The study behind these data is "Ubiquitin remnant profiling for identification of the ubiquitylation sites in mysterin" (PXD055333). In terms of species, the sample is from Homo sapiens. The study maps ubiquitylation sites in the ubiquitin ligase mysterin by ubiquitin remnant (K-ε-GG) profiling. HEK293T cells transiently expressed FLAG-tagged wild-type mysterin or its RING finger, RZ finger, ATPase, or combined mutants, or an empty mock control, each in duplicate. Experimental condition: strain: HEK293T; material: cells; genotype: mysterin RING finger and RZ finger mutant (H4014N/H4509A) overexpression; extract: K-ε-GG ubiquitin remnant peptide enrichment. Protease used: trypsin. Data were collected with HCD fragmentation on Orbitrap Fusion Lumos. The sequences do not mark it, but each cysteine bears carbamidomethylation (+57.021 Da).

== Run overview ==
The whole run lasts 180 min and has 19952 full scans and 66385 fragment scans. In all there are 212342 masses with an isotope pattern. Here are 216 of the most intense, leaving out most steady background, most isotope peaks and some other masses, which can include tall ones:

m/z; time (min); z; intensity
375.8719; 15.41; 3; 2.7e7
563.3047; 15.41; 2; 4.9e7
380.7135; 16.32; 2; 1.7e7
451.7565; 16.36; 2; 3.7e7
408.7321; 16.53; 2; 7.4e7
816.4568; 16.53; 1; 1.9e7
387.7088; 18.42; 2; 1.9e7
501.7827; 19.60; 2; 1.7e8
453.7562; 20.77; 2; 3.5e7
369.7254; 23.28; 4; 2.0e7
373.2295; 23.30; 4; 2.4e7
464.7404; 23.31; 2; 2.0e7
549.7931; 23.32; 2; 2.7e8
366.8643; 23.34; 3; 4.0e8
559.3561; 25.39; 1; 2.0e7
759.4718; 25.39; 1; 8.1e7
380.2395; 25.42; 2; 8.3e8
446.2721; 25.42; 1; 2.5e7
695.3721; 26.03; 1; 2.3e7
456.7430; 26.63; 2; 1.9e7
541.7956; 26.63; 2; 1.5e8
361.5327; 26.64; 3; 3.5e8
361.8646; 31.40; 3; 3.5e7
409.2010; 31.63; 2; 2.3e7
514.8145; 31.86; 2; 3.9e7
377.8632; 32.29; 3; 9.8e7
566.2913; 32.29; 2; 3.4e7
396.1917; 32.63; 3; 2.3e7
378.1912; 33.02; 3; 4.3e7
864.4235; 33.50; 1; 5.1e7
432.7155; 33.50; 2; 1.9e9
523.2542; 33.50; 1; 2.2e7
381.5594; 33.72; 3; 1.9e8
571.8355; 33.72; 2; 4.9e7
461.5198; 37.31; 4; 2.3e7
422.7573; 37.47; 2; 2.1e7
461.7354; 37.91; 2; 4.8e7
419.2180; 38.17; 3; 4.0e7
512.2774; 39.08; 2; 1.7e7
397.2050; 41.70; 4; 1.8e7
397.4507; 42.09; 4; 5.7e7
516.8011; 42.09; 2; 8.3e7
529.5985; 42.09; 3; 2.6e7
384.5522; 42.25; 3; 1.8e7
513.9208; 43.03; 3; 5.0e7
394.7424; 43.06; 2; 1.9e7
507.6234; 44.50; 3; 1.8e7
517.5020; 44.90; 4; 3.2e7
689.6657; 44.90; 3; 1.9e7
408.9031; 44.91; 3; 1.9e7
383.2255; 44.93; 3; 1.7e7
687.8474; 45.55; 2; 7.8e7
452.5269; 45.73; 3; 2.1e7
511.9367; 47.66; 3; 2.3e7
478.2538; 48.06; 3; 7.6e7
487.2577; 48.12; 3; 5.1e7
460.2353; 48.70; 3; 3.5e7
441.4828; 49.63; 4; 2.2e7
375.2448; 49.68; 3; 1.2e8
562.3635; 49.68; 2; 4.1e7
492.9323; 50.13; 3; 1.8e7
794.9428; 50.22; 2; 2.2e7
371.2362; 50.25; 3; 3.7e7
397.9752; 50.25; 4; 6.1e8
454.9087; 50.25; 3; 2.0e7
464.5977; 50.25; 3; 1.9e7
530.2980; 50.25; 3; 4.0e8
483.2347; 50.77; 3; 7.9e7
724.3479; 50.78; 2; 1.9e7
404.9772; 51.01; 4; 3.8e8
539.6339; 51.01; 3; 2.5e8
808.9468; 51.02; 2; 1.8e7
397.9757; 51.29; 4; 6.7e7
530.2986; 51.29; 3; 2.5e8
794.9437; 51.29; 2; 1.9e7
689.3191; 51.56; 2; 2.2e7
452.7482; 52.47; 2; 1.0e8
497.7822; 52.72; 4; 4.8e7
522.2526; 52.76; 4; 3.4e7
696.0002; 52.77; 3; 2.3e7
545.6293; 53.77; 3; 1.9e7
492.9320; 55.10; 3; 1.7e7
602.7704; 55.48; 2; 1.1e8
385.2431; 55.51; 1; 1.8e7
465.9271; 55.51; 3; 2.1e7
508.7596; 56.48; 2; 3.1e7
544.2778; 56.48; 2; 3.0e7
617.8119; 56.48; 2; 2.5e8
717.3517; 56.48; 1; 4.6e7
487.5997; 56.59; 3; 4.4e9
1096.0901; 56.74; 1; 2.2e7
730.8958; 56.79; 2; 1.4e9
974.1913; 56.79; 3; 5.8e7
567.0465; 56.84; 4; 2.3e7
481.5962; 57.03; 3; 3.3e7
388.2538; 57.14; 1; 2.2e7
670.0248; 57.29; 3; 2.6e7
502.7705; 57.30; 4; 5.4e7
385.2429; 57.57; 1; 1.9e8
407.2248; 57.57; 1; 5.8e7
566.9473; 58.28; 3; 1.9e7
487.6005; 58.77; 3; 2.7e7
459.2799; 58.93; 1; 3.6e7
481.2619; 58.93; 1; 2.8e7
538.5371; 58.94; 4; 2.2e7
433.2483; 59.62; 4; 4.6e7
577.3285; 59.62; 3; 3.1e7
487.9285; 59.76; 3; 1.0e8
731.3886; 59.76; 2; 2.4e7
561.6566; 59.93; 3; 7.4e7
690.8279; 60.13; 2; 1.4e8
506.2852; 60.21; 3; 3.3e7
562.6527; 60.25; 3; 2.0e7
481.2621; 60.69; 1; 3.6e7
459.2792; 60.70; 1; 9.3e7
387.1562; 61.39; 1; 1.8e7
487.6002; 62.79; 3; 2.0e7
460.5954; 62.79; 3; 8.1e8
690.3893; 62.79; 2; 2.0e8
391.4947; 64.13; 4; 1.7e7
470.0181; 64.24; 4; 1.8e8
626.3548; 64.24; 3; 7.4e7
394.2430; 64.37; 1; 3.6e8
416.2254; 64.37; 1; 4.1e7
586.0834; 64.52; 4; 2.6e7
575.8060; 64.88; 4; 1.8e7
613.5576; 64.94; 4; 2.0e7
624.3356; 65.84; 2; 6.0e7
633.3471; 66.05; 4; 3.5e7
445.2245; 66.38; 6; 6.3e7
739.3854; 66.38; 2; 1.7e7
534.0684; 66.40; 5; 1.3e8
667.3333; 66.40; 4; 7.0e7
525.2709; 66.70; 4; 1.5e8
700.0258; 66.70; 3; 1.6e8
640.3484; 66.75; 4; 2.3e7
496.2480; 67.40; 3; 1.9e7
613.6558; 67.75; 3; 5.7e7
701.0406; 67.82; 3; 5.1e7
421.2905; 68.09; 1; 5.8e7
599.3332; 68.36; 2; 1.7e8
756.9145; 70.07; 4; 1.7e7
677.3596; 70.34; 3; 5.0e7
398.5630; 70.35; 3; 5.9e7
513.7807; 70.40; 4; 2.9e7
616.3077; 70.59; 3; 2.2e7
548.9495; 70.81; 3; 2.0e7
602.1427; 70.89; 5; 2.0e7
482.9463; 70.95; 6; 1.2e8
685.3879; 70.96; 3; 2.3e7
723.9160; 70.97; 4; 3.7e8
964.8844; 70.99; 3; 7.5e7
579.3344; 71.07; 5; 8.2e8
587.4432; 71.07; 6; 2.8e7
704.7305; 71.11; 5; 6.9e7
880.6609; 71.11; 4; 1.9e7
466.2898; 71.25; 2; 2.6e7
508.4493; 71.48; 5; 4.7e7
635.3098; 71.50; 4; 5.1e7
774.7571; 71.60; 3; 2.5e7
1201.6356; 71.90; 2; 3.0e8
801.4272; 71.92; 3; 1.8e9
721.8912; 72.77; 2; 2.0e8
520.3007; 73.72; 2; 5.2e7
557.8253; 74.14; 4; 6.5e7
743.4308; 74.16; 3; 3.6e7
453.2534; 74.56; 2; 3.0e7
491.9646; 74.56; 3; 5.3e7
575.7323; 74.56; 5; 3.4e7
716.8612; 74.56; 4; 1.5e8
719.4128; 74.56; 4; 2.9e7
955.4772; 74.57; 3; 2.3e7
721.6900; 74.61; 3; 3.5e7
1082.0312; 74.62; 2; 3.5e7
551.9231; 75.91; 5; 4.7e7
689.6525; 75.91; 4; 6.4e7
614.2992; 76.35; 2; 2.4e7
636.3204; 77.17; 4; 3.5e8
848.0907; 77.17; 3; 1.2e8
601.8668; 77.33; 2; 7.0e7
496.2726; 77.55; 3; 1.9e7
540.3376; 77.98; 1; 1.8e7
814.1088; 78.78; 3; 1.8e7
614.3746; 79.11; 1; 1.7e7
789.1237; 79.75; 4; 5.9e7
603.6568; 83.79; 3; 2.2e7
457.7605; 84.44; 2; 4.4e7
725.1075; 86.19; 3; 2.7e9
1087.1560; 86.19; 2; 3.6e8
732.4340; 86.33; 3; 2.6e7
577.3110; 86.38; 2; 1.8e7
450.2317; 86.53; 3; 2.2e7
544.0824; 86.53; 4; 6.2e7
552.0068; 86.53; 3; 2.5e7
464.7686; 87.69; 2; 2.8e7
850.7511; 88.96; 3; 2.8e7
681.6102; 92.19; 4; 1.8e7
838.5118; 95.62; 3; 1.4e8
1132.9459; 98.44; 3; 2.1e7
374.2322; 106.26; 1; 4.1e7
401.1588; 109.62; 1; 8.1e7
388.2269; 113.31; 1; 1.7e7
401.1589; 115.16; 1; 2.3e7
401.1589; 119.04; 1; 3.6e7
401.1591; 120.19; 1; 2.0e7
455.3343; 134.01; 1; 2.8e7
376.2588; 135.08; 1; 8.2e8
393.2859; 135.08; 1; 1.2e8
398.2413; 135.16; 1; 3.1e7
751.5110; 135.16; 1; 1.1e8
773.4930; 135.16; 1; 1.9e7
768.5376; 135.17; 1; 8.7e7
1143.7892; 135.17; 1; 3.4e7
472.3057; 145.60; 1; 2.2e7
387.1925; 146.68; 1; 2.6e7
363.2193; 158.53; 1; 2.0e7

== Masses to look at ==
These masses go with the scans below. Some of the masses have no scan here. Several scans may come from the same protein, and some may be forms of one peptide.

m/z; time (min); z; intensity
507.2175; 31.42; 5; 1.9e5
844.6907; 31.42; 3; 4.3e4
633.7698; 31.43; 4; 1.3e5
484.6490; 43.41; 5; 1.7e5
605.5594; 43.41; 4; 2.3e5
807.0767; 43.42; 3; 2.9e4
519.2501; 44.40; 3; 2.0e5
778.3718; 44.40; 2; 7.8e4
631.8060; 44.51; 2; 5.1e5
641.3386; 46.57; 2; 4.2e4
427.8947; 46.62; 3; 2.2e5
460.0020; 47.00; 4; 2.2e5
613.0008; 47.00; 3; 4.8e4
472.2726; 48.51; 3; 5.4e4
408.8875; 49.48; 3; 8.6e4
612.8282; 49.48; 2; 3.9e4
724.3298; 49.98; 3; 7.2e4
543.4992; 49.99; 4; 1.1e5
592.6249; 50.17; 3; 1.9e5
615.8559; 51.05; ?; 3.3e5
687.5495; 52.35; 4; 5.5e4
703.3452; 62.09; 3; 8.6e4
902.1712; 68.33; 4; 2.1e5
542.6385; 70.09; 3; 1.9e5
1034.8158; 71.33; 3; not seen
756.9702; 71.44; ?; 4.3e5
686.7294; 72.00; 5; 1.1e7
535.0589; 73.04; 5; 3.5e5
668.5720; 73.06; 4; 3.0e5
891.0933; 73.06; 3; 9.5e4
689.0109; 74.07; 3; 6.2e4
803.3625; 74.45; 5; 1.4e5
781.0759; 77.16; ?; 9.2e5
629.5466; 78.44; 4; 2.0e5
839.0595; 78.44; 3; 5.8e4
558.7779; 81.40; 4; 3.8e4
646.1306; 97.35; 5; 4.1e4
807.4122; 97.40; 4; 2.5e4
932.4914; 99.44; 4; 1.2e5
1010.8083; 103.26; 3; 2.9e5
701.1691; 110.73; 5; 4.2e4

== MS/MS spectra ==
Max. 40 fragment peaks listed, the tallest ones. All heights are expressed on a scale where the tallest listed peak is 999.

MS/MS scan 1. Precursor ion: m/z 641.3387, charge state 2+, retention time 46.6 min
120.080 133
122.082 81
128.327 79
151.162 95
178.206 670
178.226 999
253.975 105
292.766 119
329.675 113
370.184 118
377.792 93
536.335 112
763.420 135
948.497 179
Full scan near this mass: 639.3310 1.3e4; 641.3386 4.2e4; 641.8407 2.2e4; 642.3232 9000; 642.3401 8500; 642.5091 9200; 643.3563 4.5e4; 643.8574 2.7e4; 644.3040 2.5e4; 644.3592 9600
Marked peaks: 763.42 -> y5 | 948.50 -> y7 +AN | 120.08 -> imm. F
ID: VSFANQK(+114.04)AFR, 0.60
Source protein: DNA-dependent metalloprotease SPRTN (SPRTN, Q9H040), if the peptide is right

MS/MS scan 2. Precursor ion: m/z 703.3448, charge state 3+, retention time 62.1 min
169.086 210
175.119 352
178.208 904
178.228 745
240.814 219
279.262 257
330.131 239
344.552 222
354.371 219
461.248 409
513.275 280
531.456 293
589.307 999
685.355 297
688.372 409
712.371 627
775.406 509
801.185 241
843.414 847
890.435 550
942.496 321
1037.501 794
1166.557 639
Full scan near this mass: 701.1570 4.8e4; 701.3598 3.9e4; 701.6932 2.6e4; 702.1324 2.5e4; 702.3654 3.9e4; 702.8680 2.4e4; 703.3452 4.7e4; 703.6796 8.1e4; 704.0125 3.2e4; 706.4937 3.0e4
Marked peaks: 175.12 -> y1 +R | 461.25 -> y4 +SAQ | 589.31 -> y5 +Q | 688.37 -> y6 +V | 775.41 -> y7 +S | 890.44 -> y8 +D | 1037.50 -> y9 +F | 1166.56 -> y10 +E | 513.28 -> b4 | 712.37 -> b6 +QA | 843.41 -> b7 +M
ID: K(+114.04)NGVQAMVEFDSVQSAQR, 0.99
Source protein: Heterogeneous nuclear ribonucleoprotein L (HNRNPL, P14866)

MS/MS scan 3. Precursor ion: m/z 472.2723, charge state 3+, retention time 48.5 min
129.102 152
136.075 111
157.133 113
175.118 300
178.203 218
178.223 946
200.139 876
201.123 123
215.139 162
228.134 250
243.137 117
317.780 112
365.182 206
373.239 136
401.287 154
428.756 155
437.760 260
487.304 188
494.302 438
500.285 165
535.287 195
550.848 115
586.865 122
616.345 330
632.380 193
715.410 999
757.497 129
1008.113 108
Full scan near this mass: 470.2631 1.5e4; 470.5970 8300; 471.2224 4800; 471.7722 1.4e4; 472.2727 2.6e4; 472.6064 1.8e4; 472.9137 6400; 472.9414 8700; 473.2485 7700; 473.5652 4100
Marked peaks: 175.12 -> y1 +R | 632.38 -> y4 +SK(+114.04)K | 373.24 -> y5++ +L | 437.76 -> y6++ +E | 494.30 -> y7++ +L | 550.85 -> y8++ +L | 428.76 -> y6-H2O++
ID: ENALLELSK(+114.04)KR, 0.65 or ENALLELSKK(+114.04)R, 0.35
The doubt is over which residue is modified.
Source protein: CCR4-NOT transcription complex subunit 9 (CNOT9, Q92600)

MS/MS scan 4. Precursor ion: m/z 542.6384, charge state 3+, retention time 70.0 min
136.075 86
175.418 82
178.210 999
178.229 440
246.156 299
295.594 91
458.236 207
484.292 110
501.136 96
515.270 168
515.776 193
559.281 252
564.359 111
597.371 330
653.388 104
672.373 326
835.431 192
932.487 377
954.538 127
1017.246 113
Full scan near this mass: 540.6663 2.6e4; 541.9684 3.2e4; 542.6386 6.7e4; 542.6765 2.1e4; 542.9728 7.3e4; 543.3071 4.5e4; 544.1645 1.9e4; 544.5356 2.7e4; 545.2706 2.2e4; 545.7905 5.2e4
Marked peaks: 246.16 -> y2 +AR | 458.24 -> y4 +PD | 559.28 -> y5 +T | 672.37 -> y6 +L | 835.43 -> y7 +Y | 932.49 -> y8 +P | 515.27 -> y9++ +P | 484.29 -> b4 | 597.37 -> b5 +L | 954.54 -> b8 +PPY | 136.08 -> imm. Y | 515.78 -> y9++ isotope
ID: GK(+114.04)LALPPYLTPDAR, 0.99
Source protein: Ribosomal protein S6 kinase beta-2 (RPS6KB2, Q9UBS0)

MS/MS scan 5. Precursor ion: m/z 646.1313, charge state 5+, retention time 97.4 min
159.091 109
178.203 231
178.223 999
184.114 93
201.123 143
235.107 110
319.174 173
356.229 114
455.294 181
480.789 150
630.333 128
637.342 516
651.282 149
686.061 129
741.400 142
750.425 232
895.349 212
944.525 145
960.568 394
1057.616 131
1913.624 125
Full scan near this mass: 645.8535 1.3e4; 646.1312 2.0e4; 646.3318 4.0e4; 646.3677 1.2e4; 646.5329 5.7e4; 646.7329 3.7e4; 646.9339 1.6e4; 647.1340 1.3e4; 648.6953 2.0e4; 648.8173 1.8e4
Marked peaks: 637.34 -> y5 | 319.17 -> y5++ | 750.43 -> y6 +L | 960.57 -> y8 +PL | 480.79 -> y8++ | 686.06 -> y16+++ | 651.28 -> b5 | 895.35 -> b7 +ED | 356.23 -> internal K(+114.04)L
ID: YLDQMEDLYEDFHIVK(+114.04)LPLLPHEVR, 0.90
Source protein: ATPase GET3 (GET3, O43681)

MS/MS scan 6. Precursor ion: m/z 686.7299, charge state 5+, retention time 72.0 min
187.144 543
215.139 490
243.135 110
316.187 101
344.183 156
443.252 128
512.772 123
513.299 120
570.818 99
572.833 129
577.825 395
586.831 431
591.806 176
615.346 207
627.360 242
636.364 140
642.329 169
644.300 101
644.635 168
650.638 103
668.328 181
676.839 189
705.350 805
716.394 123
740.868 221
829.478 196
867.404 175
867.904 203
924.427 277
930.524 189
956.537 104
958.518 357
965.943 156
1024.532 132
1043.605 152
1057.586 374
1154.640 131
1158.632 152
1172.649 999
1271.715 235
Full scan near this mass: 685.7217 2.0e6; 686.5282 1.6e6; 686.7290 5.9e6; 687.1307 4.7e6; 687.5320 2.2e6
Marked peaks: none
ID: none found

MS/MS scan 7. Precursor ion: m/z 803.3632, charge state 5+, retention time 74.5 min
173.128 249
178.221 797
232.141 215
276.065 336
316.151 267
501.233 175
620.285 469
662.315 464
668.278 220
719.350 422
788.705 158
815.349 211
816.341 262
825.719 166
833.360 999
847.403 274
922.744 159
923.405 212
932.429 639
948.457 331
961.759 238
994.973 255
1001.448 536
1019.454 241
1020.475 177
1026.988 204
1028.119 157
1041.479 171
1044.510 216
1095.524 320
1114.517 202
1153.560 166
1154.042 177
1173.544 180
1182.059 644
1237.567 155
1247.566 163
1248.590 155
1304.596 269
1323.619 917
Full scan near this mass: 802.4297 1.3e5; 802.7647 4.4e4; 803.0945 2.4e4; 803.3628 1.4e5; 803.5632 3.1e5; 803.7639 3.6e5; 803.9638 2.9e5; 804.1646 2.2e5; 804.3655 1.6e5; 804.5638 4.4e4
Marked peaks: 232.14 -> y2 +GR | 620.29 -> y5 +CVE | 719.35 -> y6 +V | 847.40 -> y7 +Q | 948.46 -> y8 +T | 1095.52 -> y9 +F | 1323.62 -> y11 +PM | 662.32 -> y11++ | 994.97 -> y16++ | 1044.51 -> y17++ +V | 1153.56 -> y19++ +SM | 1182.06 -> y20++ +G | 922.74 -> y23+++ +CDQ | 833.36 -> b7 | 932.43 -> b8 +V | 1019.45 -> b9 +S | 1247.57 -> b11 +LD | 1173.54 -> y20-NH3++ | 1237.57 -> y21-NH3++ | 668.28 -> b6-H2O | 815.35 -> b7-H2O | 816.34 -> b7-NH3 | 1001.45 -> b9-H2O | 501.23 -> b9-H2O++ | 1114.52 -> b10-H2O | 276.07 -> internal DC | 316.15 -> internal SLD
ID: EAFHSNFVSLDCDQGSMVTQHGK(+114.04)PMFTQVCVEGR, 0.90
Source protein: LIM domain-binding protein 1 (LDB1, Q86U70)

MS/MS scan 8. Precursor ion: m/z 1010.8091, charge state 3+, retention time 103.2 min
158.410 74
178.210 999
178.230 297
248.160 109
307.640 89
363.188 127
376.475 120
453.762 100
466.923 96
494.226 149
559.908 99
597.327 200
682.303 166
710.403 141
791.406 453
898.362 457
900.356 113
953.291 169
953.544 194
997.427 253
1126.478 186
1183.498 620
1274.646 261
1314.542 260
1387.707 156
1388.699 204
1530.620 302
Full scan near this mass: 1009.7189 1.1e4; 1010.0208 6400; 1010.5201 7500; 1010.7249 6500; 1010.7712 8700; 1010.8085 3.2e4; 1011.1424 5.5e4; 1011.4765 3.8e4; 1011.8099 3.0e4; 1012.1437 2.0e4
Marked peaks: 248.16 -> y2 +TK | 363.19 -> y3 +D | 494.23 -> y4 +M | 682.30 -> y6 +GM | 898.36 -> y8 +TD | 997.43 -> y9 +V | 1126.48 -> y10 +E | 1183.50 -> y11 +G | 1314.54 -> y12 +M | 1530.62 -> y14 +SE | 791.41 -> b7 | 1274.65 -> b12 | 1387.71 -> b13 +I | 597.33 -> internal PDSLAI | 1388.70 -> b13 isotope
ID: SGAK(+114.04)YGLPDSLAILSEMGEVTDGMMDTK, 0.90
Source protein: PAT complex subunit CCDC47 (CCDC47, Q96A33)

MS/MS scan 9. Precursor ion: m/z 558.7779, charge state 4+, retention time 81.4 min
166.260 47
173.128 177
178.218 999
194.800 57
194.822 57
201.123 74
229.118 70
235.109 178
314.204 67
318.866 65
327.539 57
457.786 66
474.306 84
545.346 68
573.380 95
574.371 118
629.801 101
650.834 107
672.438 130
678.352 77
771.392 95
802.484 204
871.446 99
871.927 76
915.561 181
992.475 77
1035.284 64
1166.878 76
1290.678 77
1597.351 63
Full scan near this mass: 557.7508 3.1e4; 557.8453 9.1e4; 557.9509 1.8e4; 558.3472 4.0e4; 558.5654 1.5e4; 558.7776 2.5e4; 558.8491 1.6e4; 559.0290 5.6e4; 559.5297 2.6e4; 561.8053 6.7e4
Marked peaks: 992.48 -> y7 | 629.80 -> y9++ +HE | 771.39 -> y12++ +GLL | 871.45 -> y14++ +SL | 235.11 -> a2
ID: DFIDSLGLLHEQNMAK(+114.04)MR, 0.60
Source protein: Eukaryotic translation initiation factor 3 subunit M (EIF3M, Q7L2H7), if the peptide is right

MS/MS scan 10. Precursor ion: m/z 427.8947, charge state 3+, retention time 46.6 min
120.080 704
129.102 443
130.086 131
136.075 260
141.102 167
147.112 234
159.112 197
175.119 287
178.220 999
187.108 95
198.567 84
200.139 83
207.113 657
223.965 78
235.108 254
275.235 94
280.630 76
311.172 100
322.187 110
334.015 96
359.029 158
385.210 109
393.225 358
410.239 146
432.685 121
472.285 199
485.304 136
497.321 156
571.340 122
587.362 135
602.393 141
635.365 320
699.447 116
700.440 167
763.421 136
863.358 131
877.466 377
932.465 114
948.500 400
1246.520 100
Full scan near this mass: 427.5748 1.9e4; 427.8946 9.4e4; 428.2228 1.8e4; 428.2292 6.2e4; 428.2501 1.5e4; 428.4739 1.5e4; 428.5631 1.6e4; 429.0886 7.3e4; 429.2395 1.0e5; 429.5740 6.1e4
Marked peaks: 175.12 -> y1 +R | 322.19 -> y2 +F | 393.23 -> y3 +A | 635.37 -> y4 +K(+114.04) | 763.42 -> y5 +Q | 877.47 -> y6 +N | 948.50 -> y7 +A | 187.11 -> b2 +VS | 159.11 -> a2 | 120.08 -> imm. F
ID: VSFANQK(+114.04)AFR, 0.99
Source protein: DNA-dependent metalloprotease SPRTN (SPRTN, Q9H040)

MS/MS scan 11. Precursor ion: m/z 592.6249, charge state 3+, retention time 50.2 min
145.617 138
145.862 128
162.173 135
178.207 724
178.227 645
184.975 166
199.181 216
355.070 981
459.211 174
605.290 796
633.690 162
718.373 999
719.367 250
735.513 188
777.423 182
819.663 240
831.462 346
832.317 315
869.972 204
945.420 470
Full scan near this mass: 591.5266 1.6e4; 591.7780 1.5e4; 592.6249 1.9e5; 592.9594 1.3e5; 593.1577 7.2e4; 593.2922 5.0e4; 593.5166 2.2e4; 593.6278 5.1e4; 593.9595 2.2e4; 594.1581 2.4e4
Marked peaks: 605.29 -> y5 | 718.37 -> y6 +I | 831.46 -> y7 +L | 832.32 -> b6 | 945.42 -> b7 +L | 459.21 -> a3
ID: DK(+114.04)ECGQLLISENQK, 0.90
Source protein: PHD finger protein 6 (PHF6, Q8IWS0)

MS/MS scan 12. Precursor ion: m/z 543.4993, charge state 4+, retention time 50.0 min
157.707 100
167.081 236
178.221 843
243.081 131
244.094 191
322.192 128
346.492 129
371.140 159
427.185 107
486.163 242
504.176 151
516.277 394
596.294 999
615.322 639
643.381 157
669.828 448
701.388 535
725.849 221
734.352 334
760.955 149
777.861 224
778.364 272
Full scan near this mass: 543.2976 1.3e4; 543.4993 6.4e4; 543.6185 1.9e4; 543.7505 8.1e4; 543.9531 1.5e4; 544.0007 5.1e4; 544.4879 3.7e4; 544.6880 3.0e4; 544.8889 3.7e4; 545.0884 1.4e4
Marked peaks: 701.39 -> y6 | 516.28 -> y9++ +SDK | 596.29 -> y10++ +C | 669.83 -> y11++ +F | 734.35 -> y12++ +E | 777.86 -> y13++ +S | 504.18 -> b4 | 243.08 -> b2-H2O | 371.14 -> b3-H2O | 486.16 -> b4-H2O | 244.09 -> internal QD | 778.36 -> y13++ isotope
ID: EMQDLSEFCSDKPK(+114.04)SGAK, 0.80 or EMQDLSEFCSDK(+114.04)PKSGAK, 0.05
The doubt is over which residue is modified.
Source protein: PAT complex subunit CCDC47 (CCDC47, Q96A33)

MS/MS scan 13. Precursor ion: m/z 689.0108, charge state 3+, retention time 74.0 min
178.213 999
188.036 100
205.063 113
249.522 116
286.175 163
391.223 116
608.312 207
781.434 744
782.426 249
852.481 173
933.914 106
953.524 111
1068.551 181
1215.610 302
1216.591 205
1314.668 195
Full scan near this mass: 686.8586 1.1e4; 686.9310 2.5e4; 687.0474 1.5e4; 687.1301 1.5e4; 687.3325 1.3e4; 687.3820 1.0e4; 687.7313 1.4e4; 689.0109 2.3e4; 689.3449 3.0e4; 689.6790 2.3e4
Marked peaks: 781.43 -> y7 | 391.22 -> y7++ | 852.48 -> y8 +A | 953.52 -> y9 +T | 1068.55 -> y10 +D | 1215.61 -> y11 +F | 608.31 -> y11++ | 1314.67 -> y12 +V | 205.06 -> b2 +GM(+15.99) | 286.18 -> internal SVV
ID: GM(+15.99)NFSVVVFDTAPTGHTLR, 0.90
Source protein: ATPase GET3 (GET3, O43681)

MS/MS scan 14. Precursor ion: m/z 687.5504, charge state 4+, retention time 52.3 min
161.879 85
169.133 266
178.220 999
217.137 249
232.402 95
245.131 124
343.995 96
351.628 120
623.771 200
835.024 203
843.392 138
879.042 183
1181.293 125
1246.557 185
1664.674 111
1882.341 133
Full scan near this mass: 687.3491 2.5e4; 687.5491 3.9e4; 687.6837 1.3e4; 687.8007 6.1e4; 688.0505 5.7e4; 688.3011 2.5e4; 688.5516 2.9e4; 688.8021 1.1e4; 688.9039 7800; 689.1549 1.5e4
Marked peaks: 1246.56 -> y9 | 623.77 -> y9++ | 843.39 -> y14++ | 835.02 -> y20+++ | 245.13 -> b2 +LM | 217.14 -> a2
ID: LMCSLCHCPGATIGCDVK(+114.04)TCHR, 0.60
Source protein: PHD finger protein 6 (PHF6, Q8IWS0), if the peptide is right

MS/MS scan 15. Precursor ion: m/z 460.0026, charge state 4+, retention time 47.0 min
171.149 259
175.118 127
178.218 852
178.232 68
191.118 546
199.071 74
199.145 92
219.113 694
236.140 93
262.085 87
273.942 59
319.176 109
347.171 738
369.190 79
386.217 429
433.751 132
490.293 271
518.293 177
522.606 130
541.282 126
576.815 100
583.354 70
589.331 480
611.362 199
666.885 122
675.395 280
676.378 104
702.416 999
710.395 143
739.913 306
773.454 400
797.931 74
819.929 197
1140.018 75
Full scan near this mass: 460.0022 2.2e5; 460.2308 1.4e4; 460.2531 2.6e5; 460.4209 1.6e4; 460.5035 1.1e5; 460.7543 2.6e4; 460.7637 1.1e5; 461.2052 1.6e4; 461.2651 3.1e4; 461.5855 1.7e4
Marked peaks: 175.12 -> y1 +R | 386.22 -> y3 +PN | 710.40 -> y6 +PNI | 433.75 -> y7++ +R | 490.29 -> y8++ +L | 611.36 -> y9++ +K(+114.04) | 675.40 -> y10++ +Q | 739.91 -> y11++ +E | 819.93 -> y12++ +C | 199.15 -> b2 +VV | 369.19 -> y3-NH3 | 666.89 -> y10-NH3++ | 171.15 -> a2
ID: VVCEQK(+114.04)LRPNIPNR, 0.99
Source protein: TGF-beta receptor type-1 (TGFBR1, P36897)

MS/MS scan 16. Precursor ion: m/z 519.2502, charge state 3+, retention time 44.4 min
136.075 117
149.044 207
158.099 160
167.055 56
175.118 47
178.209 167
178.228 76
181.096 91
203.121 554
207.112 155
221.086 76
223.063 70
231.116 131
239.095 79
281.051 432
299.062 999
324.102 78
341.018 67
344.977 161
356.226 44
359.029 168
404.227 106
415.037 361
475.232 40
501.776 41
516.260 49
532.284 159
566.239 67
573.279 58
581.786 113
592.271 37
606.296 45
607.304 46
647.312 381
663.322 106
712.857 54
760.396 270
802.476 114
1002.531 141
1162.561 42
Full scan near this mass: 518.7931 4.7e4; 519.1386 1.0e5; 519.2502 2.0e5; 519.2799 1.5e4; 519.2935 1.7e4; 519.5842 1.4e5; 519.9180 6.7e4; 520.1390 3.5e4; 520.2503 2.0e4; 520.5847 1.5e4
Marked peaks: 175.12 -> y1 +R | 404.23 -> y3 +TQ | 532.28 -> y4 +Q | 647.31 -> y5 +D | 760.40 -> y6 +I | 1002.53 -> y7 +K(+114.04) | 501.78 -> y7++ | 1162.56 -> y8 +C | 581.79 -> y8++ | 663.32 -> y9++ +Y | 712.86 -> y10++ +V | 231.12 -> b2 +MV | 573.28 -> y8-NH3++ | 203.12 -> a2 | 516.26 -> internal CK(+114.04)I | 566.24 -> internal YCK(+114.04) | 136.08 -> imm. Y
ID: MVYCK(+114.04)IDQTQR, 0.99
Source protein: Eukaryotic translation initiation factor 3 subunit M (EIF3M, Q7L2H7)

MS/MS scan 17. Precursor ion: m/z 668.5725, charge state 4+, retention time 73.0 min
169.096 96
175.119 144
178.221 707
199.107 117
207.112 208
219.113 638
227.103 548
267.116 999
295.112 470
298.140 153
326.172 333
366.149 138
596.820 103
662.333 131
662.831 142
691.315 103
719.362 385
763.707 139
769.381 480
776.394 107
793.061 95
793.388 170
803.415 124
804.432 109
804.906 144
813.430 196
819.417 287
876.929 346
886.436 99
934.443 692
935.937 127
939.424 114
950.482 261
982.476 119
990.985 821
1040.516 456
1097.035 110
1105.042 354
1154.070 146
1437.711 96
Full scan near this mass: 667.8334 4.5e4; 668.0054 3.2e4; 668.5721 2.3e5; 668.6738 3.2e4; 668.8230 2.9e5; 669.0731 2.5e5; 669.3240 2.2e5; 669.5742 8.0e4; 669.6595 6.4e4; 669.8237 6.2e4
Marked peaks: 175.12 -> y1 +R | 813.43 -> y6 | 950.48 -> y7 +H | 596.82 -> y8++ +K(+114.04) | 662.33 -> y9++ +M | 1437.71 -> y10 +N | 719.36 -> y10++ | 819.42 -> y12++ +SI | 876.93 -> y13++ +D | 934.44 -> y14++ +D | 990.99 -> y15++ +L | 1040.52 -> y16++ +V | 1105.04 -> y17++ +E | 769.38 -> y18+++ +P | 793.06 -> y19+++ +A | 295.11 -> b2 +YM | 366.15 -> b3 +A | 691.32 -> b6 +PEV | 982.48 -> y15-NH3++ | 267.12 -> a2 | 169.10 -> internal AP | 199.11 -> internal PE-CO | 227.10 -> internal PE | 298.14 -> internal APE | 326.17 -> internal PEV | 662.83 -> y9++ isotope
ID: YMAPEVLDDSINMK(+114.04)HFESFKR, 0.99
Source protein: TGF-beta receptor type-1 (TGFBR1, P36897)

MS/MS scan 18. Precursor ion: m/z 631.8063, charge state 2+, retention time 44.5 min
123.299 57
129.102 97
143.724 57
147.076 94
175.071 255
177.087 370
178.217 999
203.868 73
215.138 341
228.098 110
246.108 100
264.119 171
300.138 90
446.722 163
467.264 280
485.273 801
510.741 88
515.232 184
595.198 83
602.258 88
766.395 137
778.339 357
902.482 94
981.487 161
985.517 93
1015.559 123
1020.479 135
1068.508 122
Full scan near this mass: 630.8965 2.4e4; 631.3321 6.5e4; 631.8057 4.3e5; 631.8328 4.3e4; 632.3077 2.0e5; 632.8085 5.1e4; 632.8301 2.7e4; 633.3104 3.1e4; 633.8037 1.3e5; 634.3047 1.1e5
Marked peaks: 177.09 -> y2 +SA | 264.12 -> y3 +S | 778.34 -> y9 | 1020.48 -> y10 +K(+114.04) | 510.74 -> y10++ | 485.27 -> b3 +ELK(+114.04) | 246.11 -> y3-H2O | 467.26 -> b3-H2O | 766.40 -> b6-H2O | 981.49 -> b9-H2O | 1068.51 -> b10-H2O | 215.14 -> a2 | 147.08 -> internal SS-CO | 175.07 -> internal SS | 300.14 -> internal PMA
ID: ELK(+114.04)PMASGASSA, 0.90
Source protein: Choline transporter-like protein 1 (SLC44A1, Q8WWI5)

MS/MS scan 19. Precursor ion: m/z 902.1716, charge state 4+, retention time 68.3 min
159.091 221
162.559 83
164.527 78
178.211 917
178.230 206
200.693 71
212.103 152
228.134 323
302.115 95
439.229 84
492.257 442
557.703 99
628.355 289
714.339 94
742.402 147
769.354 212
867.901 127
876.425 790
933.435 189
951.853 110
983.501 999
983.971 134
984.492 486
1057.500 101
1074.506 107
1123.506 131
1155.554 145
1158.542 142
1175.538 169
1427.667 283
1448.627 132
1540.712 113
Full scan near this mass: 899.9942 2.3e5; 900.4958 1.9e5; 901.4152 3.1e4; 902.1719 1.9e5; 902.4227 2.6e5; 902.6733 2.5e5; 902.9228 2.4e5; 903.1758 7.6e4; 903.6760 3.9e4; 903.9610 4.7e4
Marked peaks: 628.36 -> y4 | 742.40 -> y5 +N | 983.50 -> y8 +PGS | 492.26 -> y8++ | 1155.55 -> y10 +GD | 1427.67 -> y13 +SGQ | 714.34 -> y13++ | 876.43 -> y16++ +PNL | 983.97 -> y18++ +TN | 228.13 -> b2 +LN | 1057.50 -> b9-NH3 | 1158.54 -> b10-NH3 | 212.10 -> internal NP | 302.12 -> internal WD | 439.23 -> internal NPNL | 159.09 -> imm. W
ID: LNVFKNDQDTWDYTNPNLSGQGDPGSNPNK(+114.04)R, 0.90
Source protein: Heterogeneous nuclear ribonucleoprotein L (HNRNPL, P14866)

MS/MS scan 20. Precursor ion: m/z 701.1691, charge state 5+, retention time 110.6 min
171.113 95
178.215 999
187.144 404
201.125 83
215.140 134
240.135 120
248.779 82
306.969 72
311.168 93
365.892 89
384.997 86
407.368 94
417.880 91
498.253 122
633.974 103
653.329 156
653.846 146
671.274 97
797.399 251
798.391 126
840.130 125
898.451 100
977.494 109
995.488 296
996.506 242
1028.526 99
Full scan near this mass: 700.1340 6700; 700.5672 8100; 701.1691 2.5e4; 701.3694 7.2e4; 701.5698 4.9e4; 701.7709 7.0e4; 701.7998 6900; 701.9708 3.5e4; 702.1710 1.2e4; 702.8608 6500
Marked peaks: 797.40 -> y6 | 898.45 -> y7 +T | 995.49 -> y8 +P | 498.25 -> y8++ | 653.33 -> y12++ | 215.14 -> b2 +TL | 977.49 -> y8-H2O | 187.14 -> a2 | 240.14 -> internal PAA
ID: TLQAAAFLDFLWHNMKLPVPAAAPTPWETHK, 0.60
Source protein: Transducin beta-like protein 3 (TBL3, Q12788), if the peptide is right

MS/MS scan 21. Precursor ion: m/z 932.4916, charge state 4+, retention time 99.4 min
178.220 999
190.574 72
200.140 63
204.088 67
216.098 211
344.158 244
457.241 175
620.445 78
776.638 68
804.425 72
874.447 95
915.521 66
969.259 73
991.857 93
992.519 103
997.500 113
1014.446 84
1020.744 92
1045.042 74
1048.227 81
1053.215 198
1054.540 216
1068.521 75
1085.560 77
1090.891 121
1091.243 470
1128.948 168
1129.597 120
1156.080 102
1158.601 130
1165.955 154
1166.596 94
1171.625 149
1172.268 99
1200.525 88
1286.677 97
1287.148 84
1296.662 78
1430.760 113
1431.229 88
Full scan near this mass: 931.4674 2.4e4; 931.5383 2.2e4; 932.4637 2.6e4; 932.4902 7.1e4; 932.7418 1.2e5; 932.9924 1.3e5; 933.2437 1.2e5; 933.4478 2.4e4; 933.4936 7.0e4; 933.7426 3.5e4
Marked peaks: 997.50 -> y8 | 1068.52 -> y9 +A | 874.45 -> y15++ | 1286.68 -> y22++ | 1053.22 -> y28+++ | 1090.89 -> y29+++ +I | 216.10 -> b2 +SQ | 344.16 -> b3 +Q | 457.24 -> b4 +I | 200.14 -> y2-H2O
ID: SQQIIGQLSSLHNIYLIASIDHLNAPLMWDHAK, 0.90
Source protein: Origin recognition complex subunit 2 (ORC2, Q13416)

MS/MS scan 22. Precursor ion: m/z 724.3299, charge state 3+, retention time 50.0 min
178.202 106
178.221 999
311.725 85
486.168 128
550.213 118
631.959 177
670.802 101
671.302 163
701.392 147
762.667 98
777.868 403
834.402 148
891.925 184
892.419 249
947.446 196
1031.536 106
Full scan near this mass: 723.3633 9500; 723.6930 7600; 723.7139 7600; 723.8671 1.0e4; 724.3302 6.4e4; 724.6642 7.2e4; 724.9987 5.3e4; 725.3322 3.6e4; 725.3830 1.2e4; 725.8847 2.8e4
Marked peaks: 701.39 -> y6 | 1031.54 -> y9 +SDK | 777.87 -> y13++ | 834.40 -> y14++ +L | 891.93 -> y15++ +D | 947.45 -> y16-NH3++ | 486.17 -> b4-H2O | 892.42 -> y15++ isotope
ID: EMQDLSEFCSDKPK(+114.04)SGAK, 0.75 or EMQDLSEFCSDKPKSGAK(+114.04), 0.10
The doubt is over which residue is modified.
Source protein: PAT complex subunit CCDC47 (CCDC47, Q96A33)

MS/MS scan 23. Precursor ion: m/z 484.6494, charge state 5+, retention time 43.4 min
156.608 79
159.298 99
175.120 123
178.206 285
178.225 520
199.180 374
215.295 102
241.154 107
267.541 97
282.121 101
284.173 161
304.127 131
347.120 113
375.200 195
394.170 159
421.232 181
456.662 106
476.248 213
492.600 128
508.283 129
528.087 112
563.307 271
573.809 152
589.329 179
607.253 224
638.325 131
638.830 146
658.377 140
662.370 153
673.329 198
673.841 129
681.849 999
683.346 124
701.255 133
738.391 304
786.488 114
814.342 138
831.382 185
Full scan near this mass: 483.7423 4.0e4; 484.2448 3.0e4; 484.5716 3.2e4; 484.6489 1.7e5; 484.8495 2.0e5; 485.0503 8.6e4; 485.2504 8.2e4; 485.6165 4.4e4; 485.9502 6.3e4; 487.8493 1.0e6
Marked peaks: 284.17 -> y2 +HK | 421.23 -> y3 +H | 563.31 -> y5 +AA | 662.37 -> y6 +V | 573.81 -> y9++ +NQK(+114.04) | 638.33 -> y10++ +E | 681.85 -> y11++ +S | 738.39 -> y12++ +I | 492.60 -> y12+++ | 831.38 -> b7 | 508.28 -> y8-NH3++ | 673.33 -> y11-NH3++ | 701.26 -> b6-NH3 | 814.34 -> b7-NH3 | 638.83 -> y10++ isotope
ID: DKECGQLLISENQK(+114.04)VAAHHK, 0.90
Source protein: PHD finger protein 6 (PHF6, Q8IWS0)

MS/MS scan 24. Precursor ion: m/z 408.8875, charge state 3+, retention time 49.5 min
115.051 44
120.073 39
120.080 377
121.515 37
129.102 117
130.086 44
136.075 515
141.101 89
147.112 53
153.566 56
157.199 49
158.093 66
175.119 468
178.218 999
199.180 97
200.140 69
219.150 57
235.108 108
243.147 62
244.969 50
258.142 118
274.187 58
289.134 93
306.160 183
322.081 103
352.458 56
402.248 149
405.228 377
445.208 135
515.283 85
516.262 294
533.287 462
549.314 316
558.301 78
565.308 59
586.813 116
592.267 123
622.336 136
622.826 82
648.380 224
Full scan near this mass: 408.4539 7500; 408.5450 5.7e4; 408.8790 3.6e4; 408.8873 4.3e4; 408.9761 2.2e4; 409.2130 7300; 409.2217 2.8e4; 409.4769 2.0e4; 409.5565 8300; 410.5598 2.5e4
Marked peaks: 175.12 -> y1 +R | 274.19 -> y2 +V | 402.25 -> y3 +Q | 549.31 -> y4 +F | 648.38 -> y5 +V | 115.05 -> b2 +GG | 158.09 -> y1-NH3 | 120.08 -> imm. F | 136.08 -> imm. Y
ID: GGYGK(+114.04)VFQVR, 0.99
Source protein: Ribosomal protein S6 kinase beta-2 (RPS6KB2, Q9UBS0) (or a close relative)

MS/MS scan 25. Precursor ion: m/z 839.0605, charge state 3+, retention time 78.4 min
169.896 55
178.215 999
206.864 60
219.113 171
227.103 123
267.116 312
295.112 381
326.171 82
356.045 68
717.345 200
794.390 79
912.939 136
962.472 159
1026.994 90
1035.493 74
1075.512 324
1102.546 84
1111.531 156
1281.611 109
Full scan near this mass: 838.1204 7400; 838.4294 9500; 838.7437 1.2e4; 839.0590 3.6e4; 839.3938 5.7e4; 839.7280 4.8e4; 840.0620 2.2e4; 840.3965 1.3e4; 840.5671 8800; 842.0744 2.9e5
Against scan 17, the neutral mass is about 156.10 Da lighter. Shared peaks include that scan's b2. Moved by the same mass, divided by the ion's charge: scan 17's y7 to 794.39 (y6 here), y10 to 1281.61 (y9 here), y15++ to 912.94 (y14++ here), y16++ to 962.47 (y15++ here), y17++ to 1026.99 (y16++ here).
Marked peaks: 794.39 -> y6 | 1281.61 -> y9 +NMK(+114.04) | 912.94 -> y14++ | 962.47 -> y15++ +V | 1026.99 -> y16++ +E | 1075.51 -> y17++ +P | 717.35 -> y17+++ | 295.11 -> b2 +YM | 267.12 -> a2 | 227.10 -> internal PE | 326.17 -> internal PEV
ID: YMAPEVLDDSINMK(+114.04)HFESFK, 0.90
Source protein: TGF-beta receptor type-1 (TGFBR1, P36897)

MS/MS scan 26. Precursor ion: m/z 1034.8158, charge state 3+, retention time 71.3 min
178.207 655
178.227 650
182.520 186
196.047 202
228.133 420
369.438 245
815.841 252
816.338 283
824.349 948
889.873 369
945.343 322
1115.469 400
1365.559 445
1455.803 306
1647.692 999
Marked peaks: 1115.47 -> y10 | 1365.56 -> y12 +SY | 1647.69 -> y15 +PGQ | 824.35 -> y15++ | 889.87 -> y16++ +M | 228.13 -> b2 +LN | 815.84 -> y15-NH3++ | 816.34 -> y15-NH3++ isotope
ID: LNVCVSK(+114.04)QPAIMPGQSYGLEDGSCSYK, 0.60
Source protein: Heterogeneous nuclear ribonucleoprotein L (HNRNPL, P14866), if the peptide is right

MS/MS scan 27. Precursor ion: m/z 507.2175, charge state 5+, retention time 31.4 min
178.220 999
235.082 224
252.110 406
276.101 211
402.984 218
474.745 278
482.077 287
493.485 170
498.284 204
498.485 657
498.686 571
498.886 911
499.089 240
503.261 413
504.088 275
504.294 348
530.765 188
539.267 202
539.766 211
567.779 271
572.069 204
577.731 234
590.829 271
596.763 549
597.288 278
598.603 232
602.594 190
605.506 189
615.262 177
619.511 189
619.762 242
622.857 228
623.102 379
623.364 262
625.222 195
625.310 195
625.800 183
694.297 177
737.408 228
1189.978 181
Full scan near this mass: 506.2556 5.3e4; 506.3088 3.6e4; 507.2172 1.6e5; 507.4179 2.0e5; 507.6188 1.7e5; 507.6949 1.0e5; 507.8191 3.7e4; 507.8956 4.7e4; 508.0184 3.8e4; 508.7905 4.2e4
Marked peaks: 504.29 -> y3 +K(+114.04)SR | 503.26 -> y7++ | 567.78 -> y8++ +E | 252.11 -> b2 +NH | 577.73 -> b10++ | 235.08 -> b2-NH3
ID: NHSGNDERDEEDEERESK(+114.04)SR, 0.90
Source protein: PHD finger protein 6 (PHF6, Q8IWS0)

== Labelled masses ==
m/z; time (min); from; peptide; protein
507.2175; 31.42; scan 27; NHSGNDERDEEDEERESK(+114.04)SR; PHF6
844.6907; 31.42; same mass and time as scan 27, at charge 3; NHSGNDERDEEDEERESK(+114.04)SR; PHF6
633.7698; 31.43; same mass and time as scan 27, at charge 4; NHSGNDERDEEDEERESK(+114.04)SR; PHF6
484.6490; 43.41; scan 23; DKECGQLLISENQK(+114.04)VAAHHK; PHF6
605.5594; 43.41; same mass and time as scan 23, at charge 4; DKECGQLLISENQK(+114.04)VAAHHK; PHF6
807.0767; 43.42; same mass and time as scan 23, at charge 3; DKECGQLLISENQK(+114.04)VAAHHK; PHF6
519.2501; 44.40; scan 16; MVYCK(+114.04)IDQTQR; EIF3M
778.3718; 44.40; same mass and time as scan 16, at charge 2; MVYCK(+114.04)IDQTQR; EIF3M
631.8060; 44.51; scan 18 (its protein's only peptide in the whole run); ELK(+114.04)PMASGASSA; SLC44A1 (rests on one peptide)
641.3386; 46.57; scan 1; VSFANQK(+114.04)AFR (uncertain); SPRTN, if the peptide is right
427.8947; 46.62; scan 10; VSFANQK(+114.04)AFR; SPRTN
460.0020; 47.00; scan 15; VVCEQK(+114.04)LRPNIPNR; TGFBR1
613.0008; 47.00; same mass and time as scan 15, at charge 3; VVCEQK(+114.04)LRPNIPNR; TGFBR1
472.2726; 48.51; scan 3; ENALLELSK(+114.04)KR (site uncertain); CNOT9
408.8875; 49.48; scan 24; GGYGK(+114.04)VFQVR; RPS6KB2 (or a close relative)
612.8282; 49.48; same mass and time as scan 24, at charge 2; GGYGK(+114.04)VFQVR; RPS6KB2 (or a close relative)
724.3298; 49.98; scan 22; EMQDLSEFCSDKPK(+114.04)SGAK (site uncertain); CCDC47
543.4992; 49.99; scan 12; EMQDLSEFCSDKPK(+114.04)SGAK (site uncertain); CCDC47
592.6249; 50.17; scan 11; DK(+114.04)ECGQLLISENQK; PHF6
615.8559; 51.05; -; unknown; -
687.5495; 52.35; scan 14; LMCSLCHCPGATIGCDVK(+114.04)TCHR (uncertain); PHF6, if the peptide is right
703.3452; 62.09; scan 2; K(+114.04)NGVQAMVEFDSVQSAQR; HNRNPL
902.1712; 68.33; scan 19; LNVFKNDQDTWDYTNPNLSGQGDPGSNPNK(+114.04)R; HNRNPL
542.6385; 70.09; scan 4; GK(+114.04)LALPPYLTPDAR; RPS6KB2
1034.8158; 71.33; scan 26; LNVCVSK(+114.04)QPAIMPGQSYGLEDGSCSYK (uncertain); HNRNPL, if the peptide is right
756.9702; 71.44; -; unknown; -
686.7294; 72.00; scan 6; unknown; -
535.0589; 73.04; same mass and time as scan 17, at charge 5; YMAPEVLDDSINMK(+114.04)HFESFKR; TGFBR1
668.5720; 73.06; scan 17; YMAPEVLDDSINMK(+114.04)HFESFKR; TGFBR1
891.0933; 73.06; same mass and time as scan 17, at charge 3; YMAPEVLDDSINMK(+114.04)HFESFKR; TGFBR1
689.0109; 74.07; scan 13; GM(+15.99)NFSVVVFDTAPTGHTLR; GET3
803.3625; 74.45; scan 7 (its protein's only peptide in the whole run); EAFHSNFVSLDCDQGSMVTQHGK(+114.04)PMFTQVCVEGR; LDB1 (rests on one peptide)
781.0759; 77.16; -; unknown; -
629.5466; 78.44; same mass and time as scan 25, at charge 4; YMAPEVLDDSINMK(+114.04)HFESFK; TGFBR1
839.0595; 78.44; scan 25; YMAPEVLDDSINMK(+114.04)HFESFK; TGFBR1
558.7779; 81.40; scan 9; DFIDSLGLLHEQNMAK(+114.04)MR (uncertain); EIF3M, if the peptide is right
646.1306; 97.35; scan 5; YLDQMEDLYEDFHIVK(+114.04)LPLLPHEVR; GET3
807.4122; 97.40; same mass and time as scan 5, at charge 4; YLDQMEDLYEDFHIVK(+114.04)LPLLPHEVR; GET3
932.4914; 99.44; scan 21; SQQIIGQLSSLHNIYLIASIDHLNAPLMWDHAK; ORC2
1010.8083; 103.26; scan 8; SGAK(+114.04)YGLPDSLAILSEMGEVTDGMMDTK; CCDC47
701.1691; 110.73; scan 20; TLQAAAFLDFLWHNMKLPVPAAAPTPWETHK (uncertain); TBL3, if the peptide is right

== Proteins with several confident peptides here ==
- Scans 2 and 19: 2 peptides of Heterogeneous nuclear ribonucleoprotein L (HNRNPL, P14866). These scans cover residues 229-246 and 273-303 of its 589 residues. Scan 26 may belong here too.
- Scans 4 and 24: 2 peptides of Ribosomal protein S6 kinase beta-2 (RPS6KB2, Q9UBS0). These scans cover residues 76-85 and 284-297 of its 482 residues. 1 of the peptides could also come from a close relative.
- Scans 5 and 13: 2 peptides of ATPase GET3 (GET3, O43681). These scans cover residues 157-175 and 302-326 of its 348 residues.
- Scans 8, 12 and 22: 2 peptides of PAT complex subunit CCDC47 (CCDC47, Q96A33). These scans cover residues 275-316 of its 483 residues.
- Scans 11, 23 and 27: 3 peptides of PHD finger protein 6 (PHF6, Q8IWS0). These scans cover residues 25-44 and 328-347 of its 365 residues. Scan 14 may belong here too.
- Scans 15, 17 and 25: 3 peptides of TGF-beta receptor type-1 (TGFBR1, P36897). These scans cover residues 378-398 and 444-457 of its 503 residues.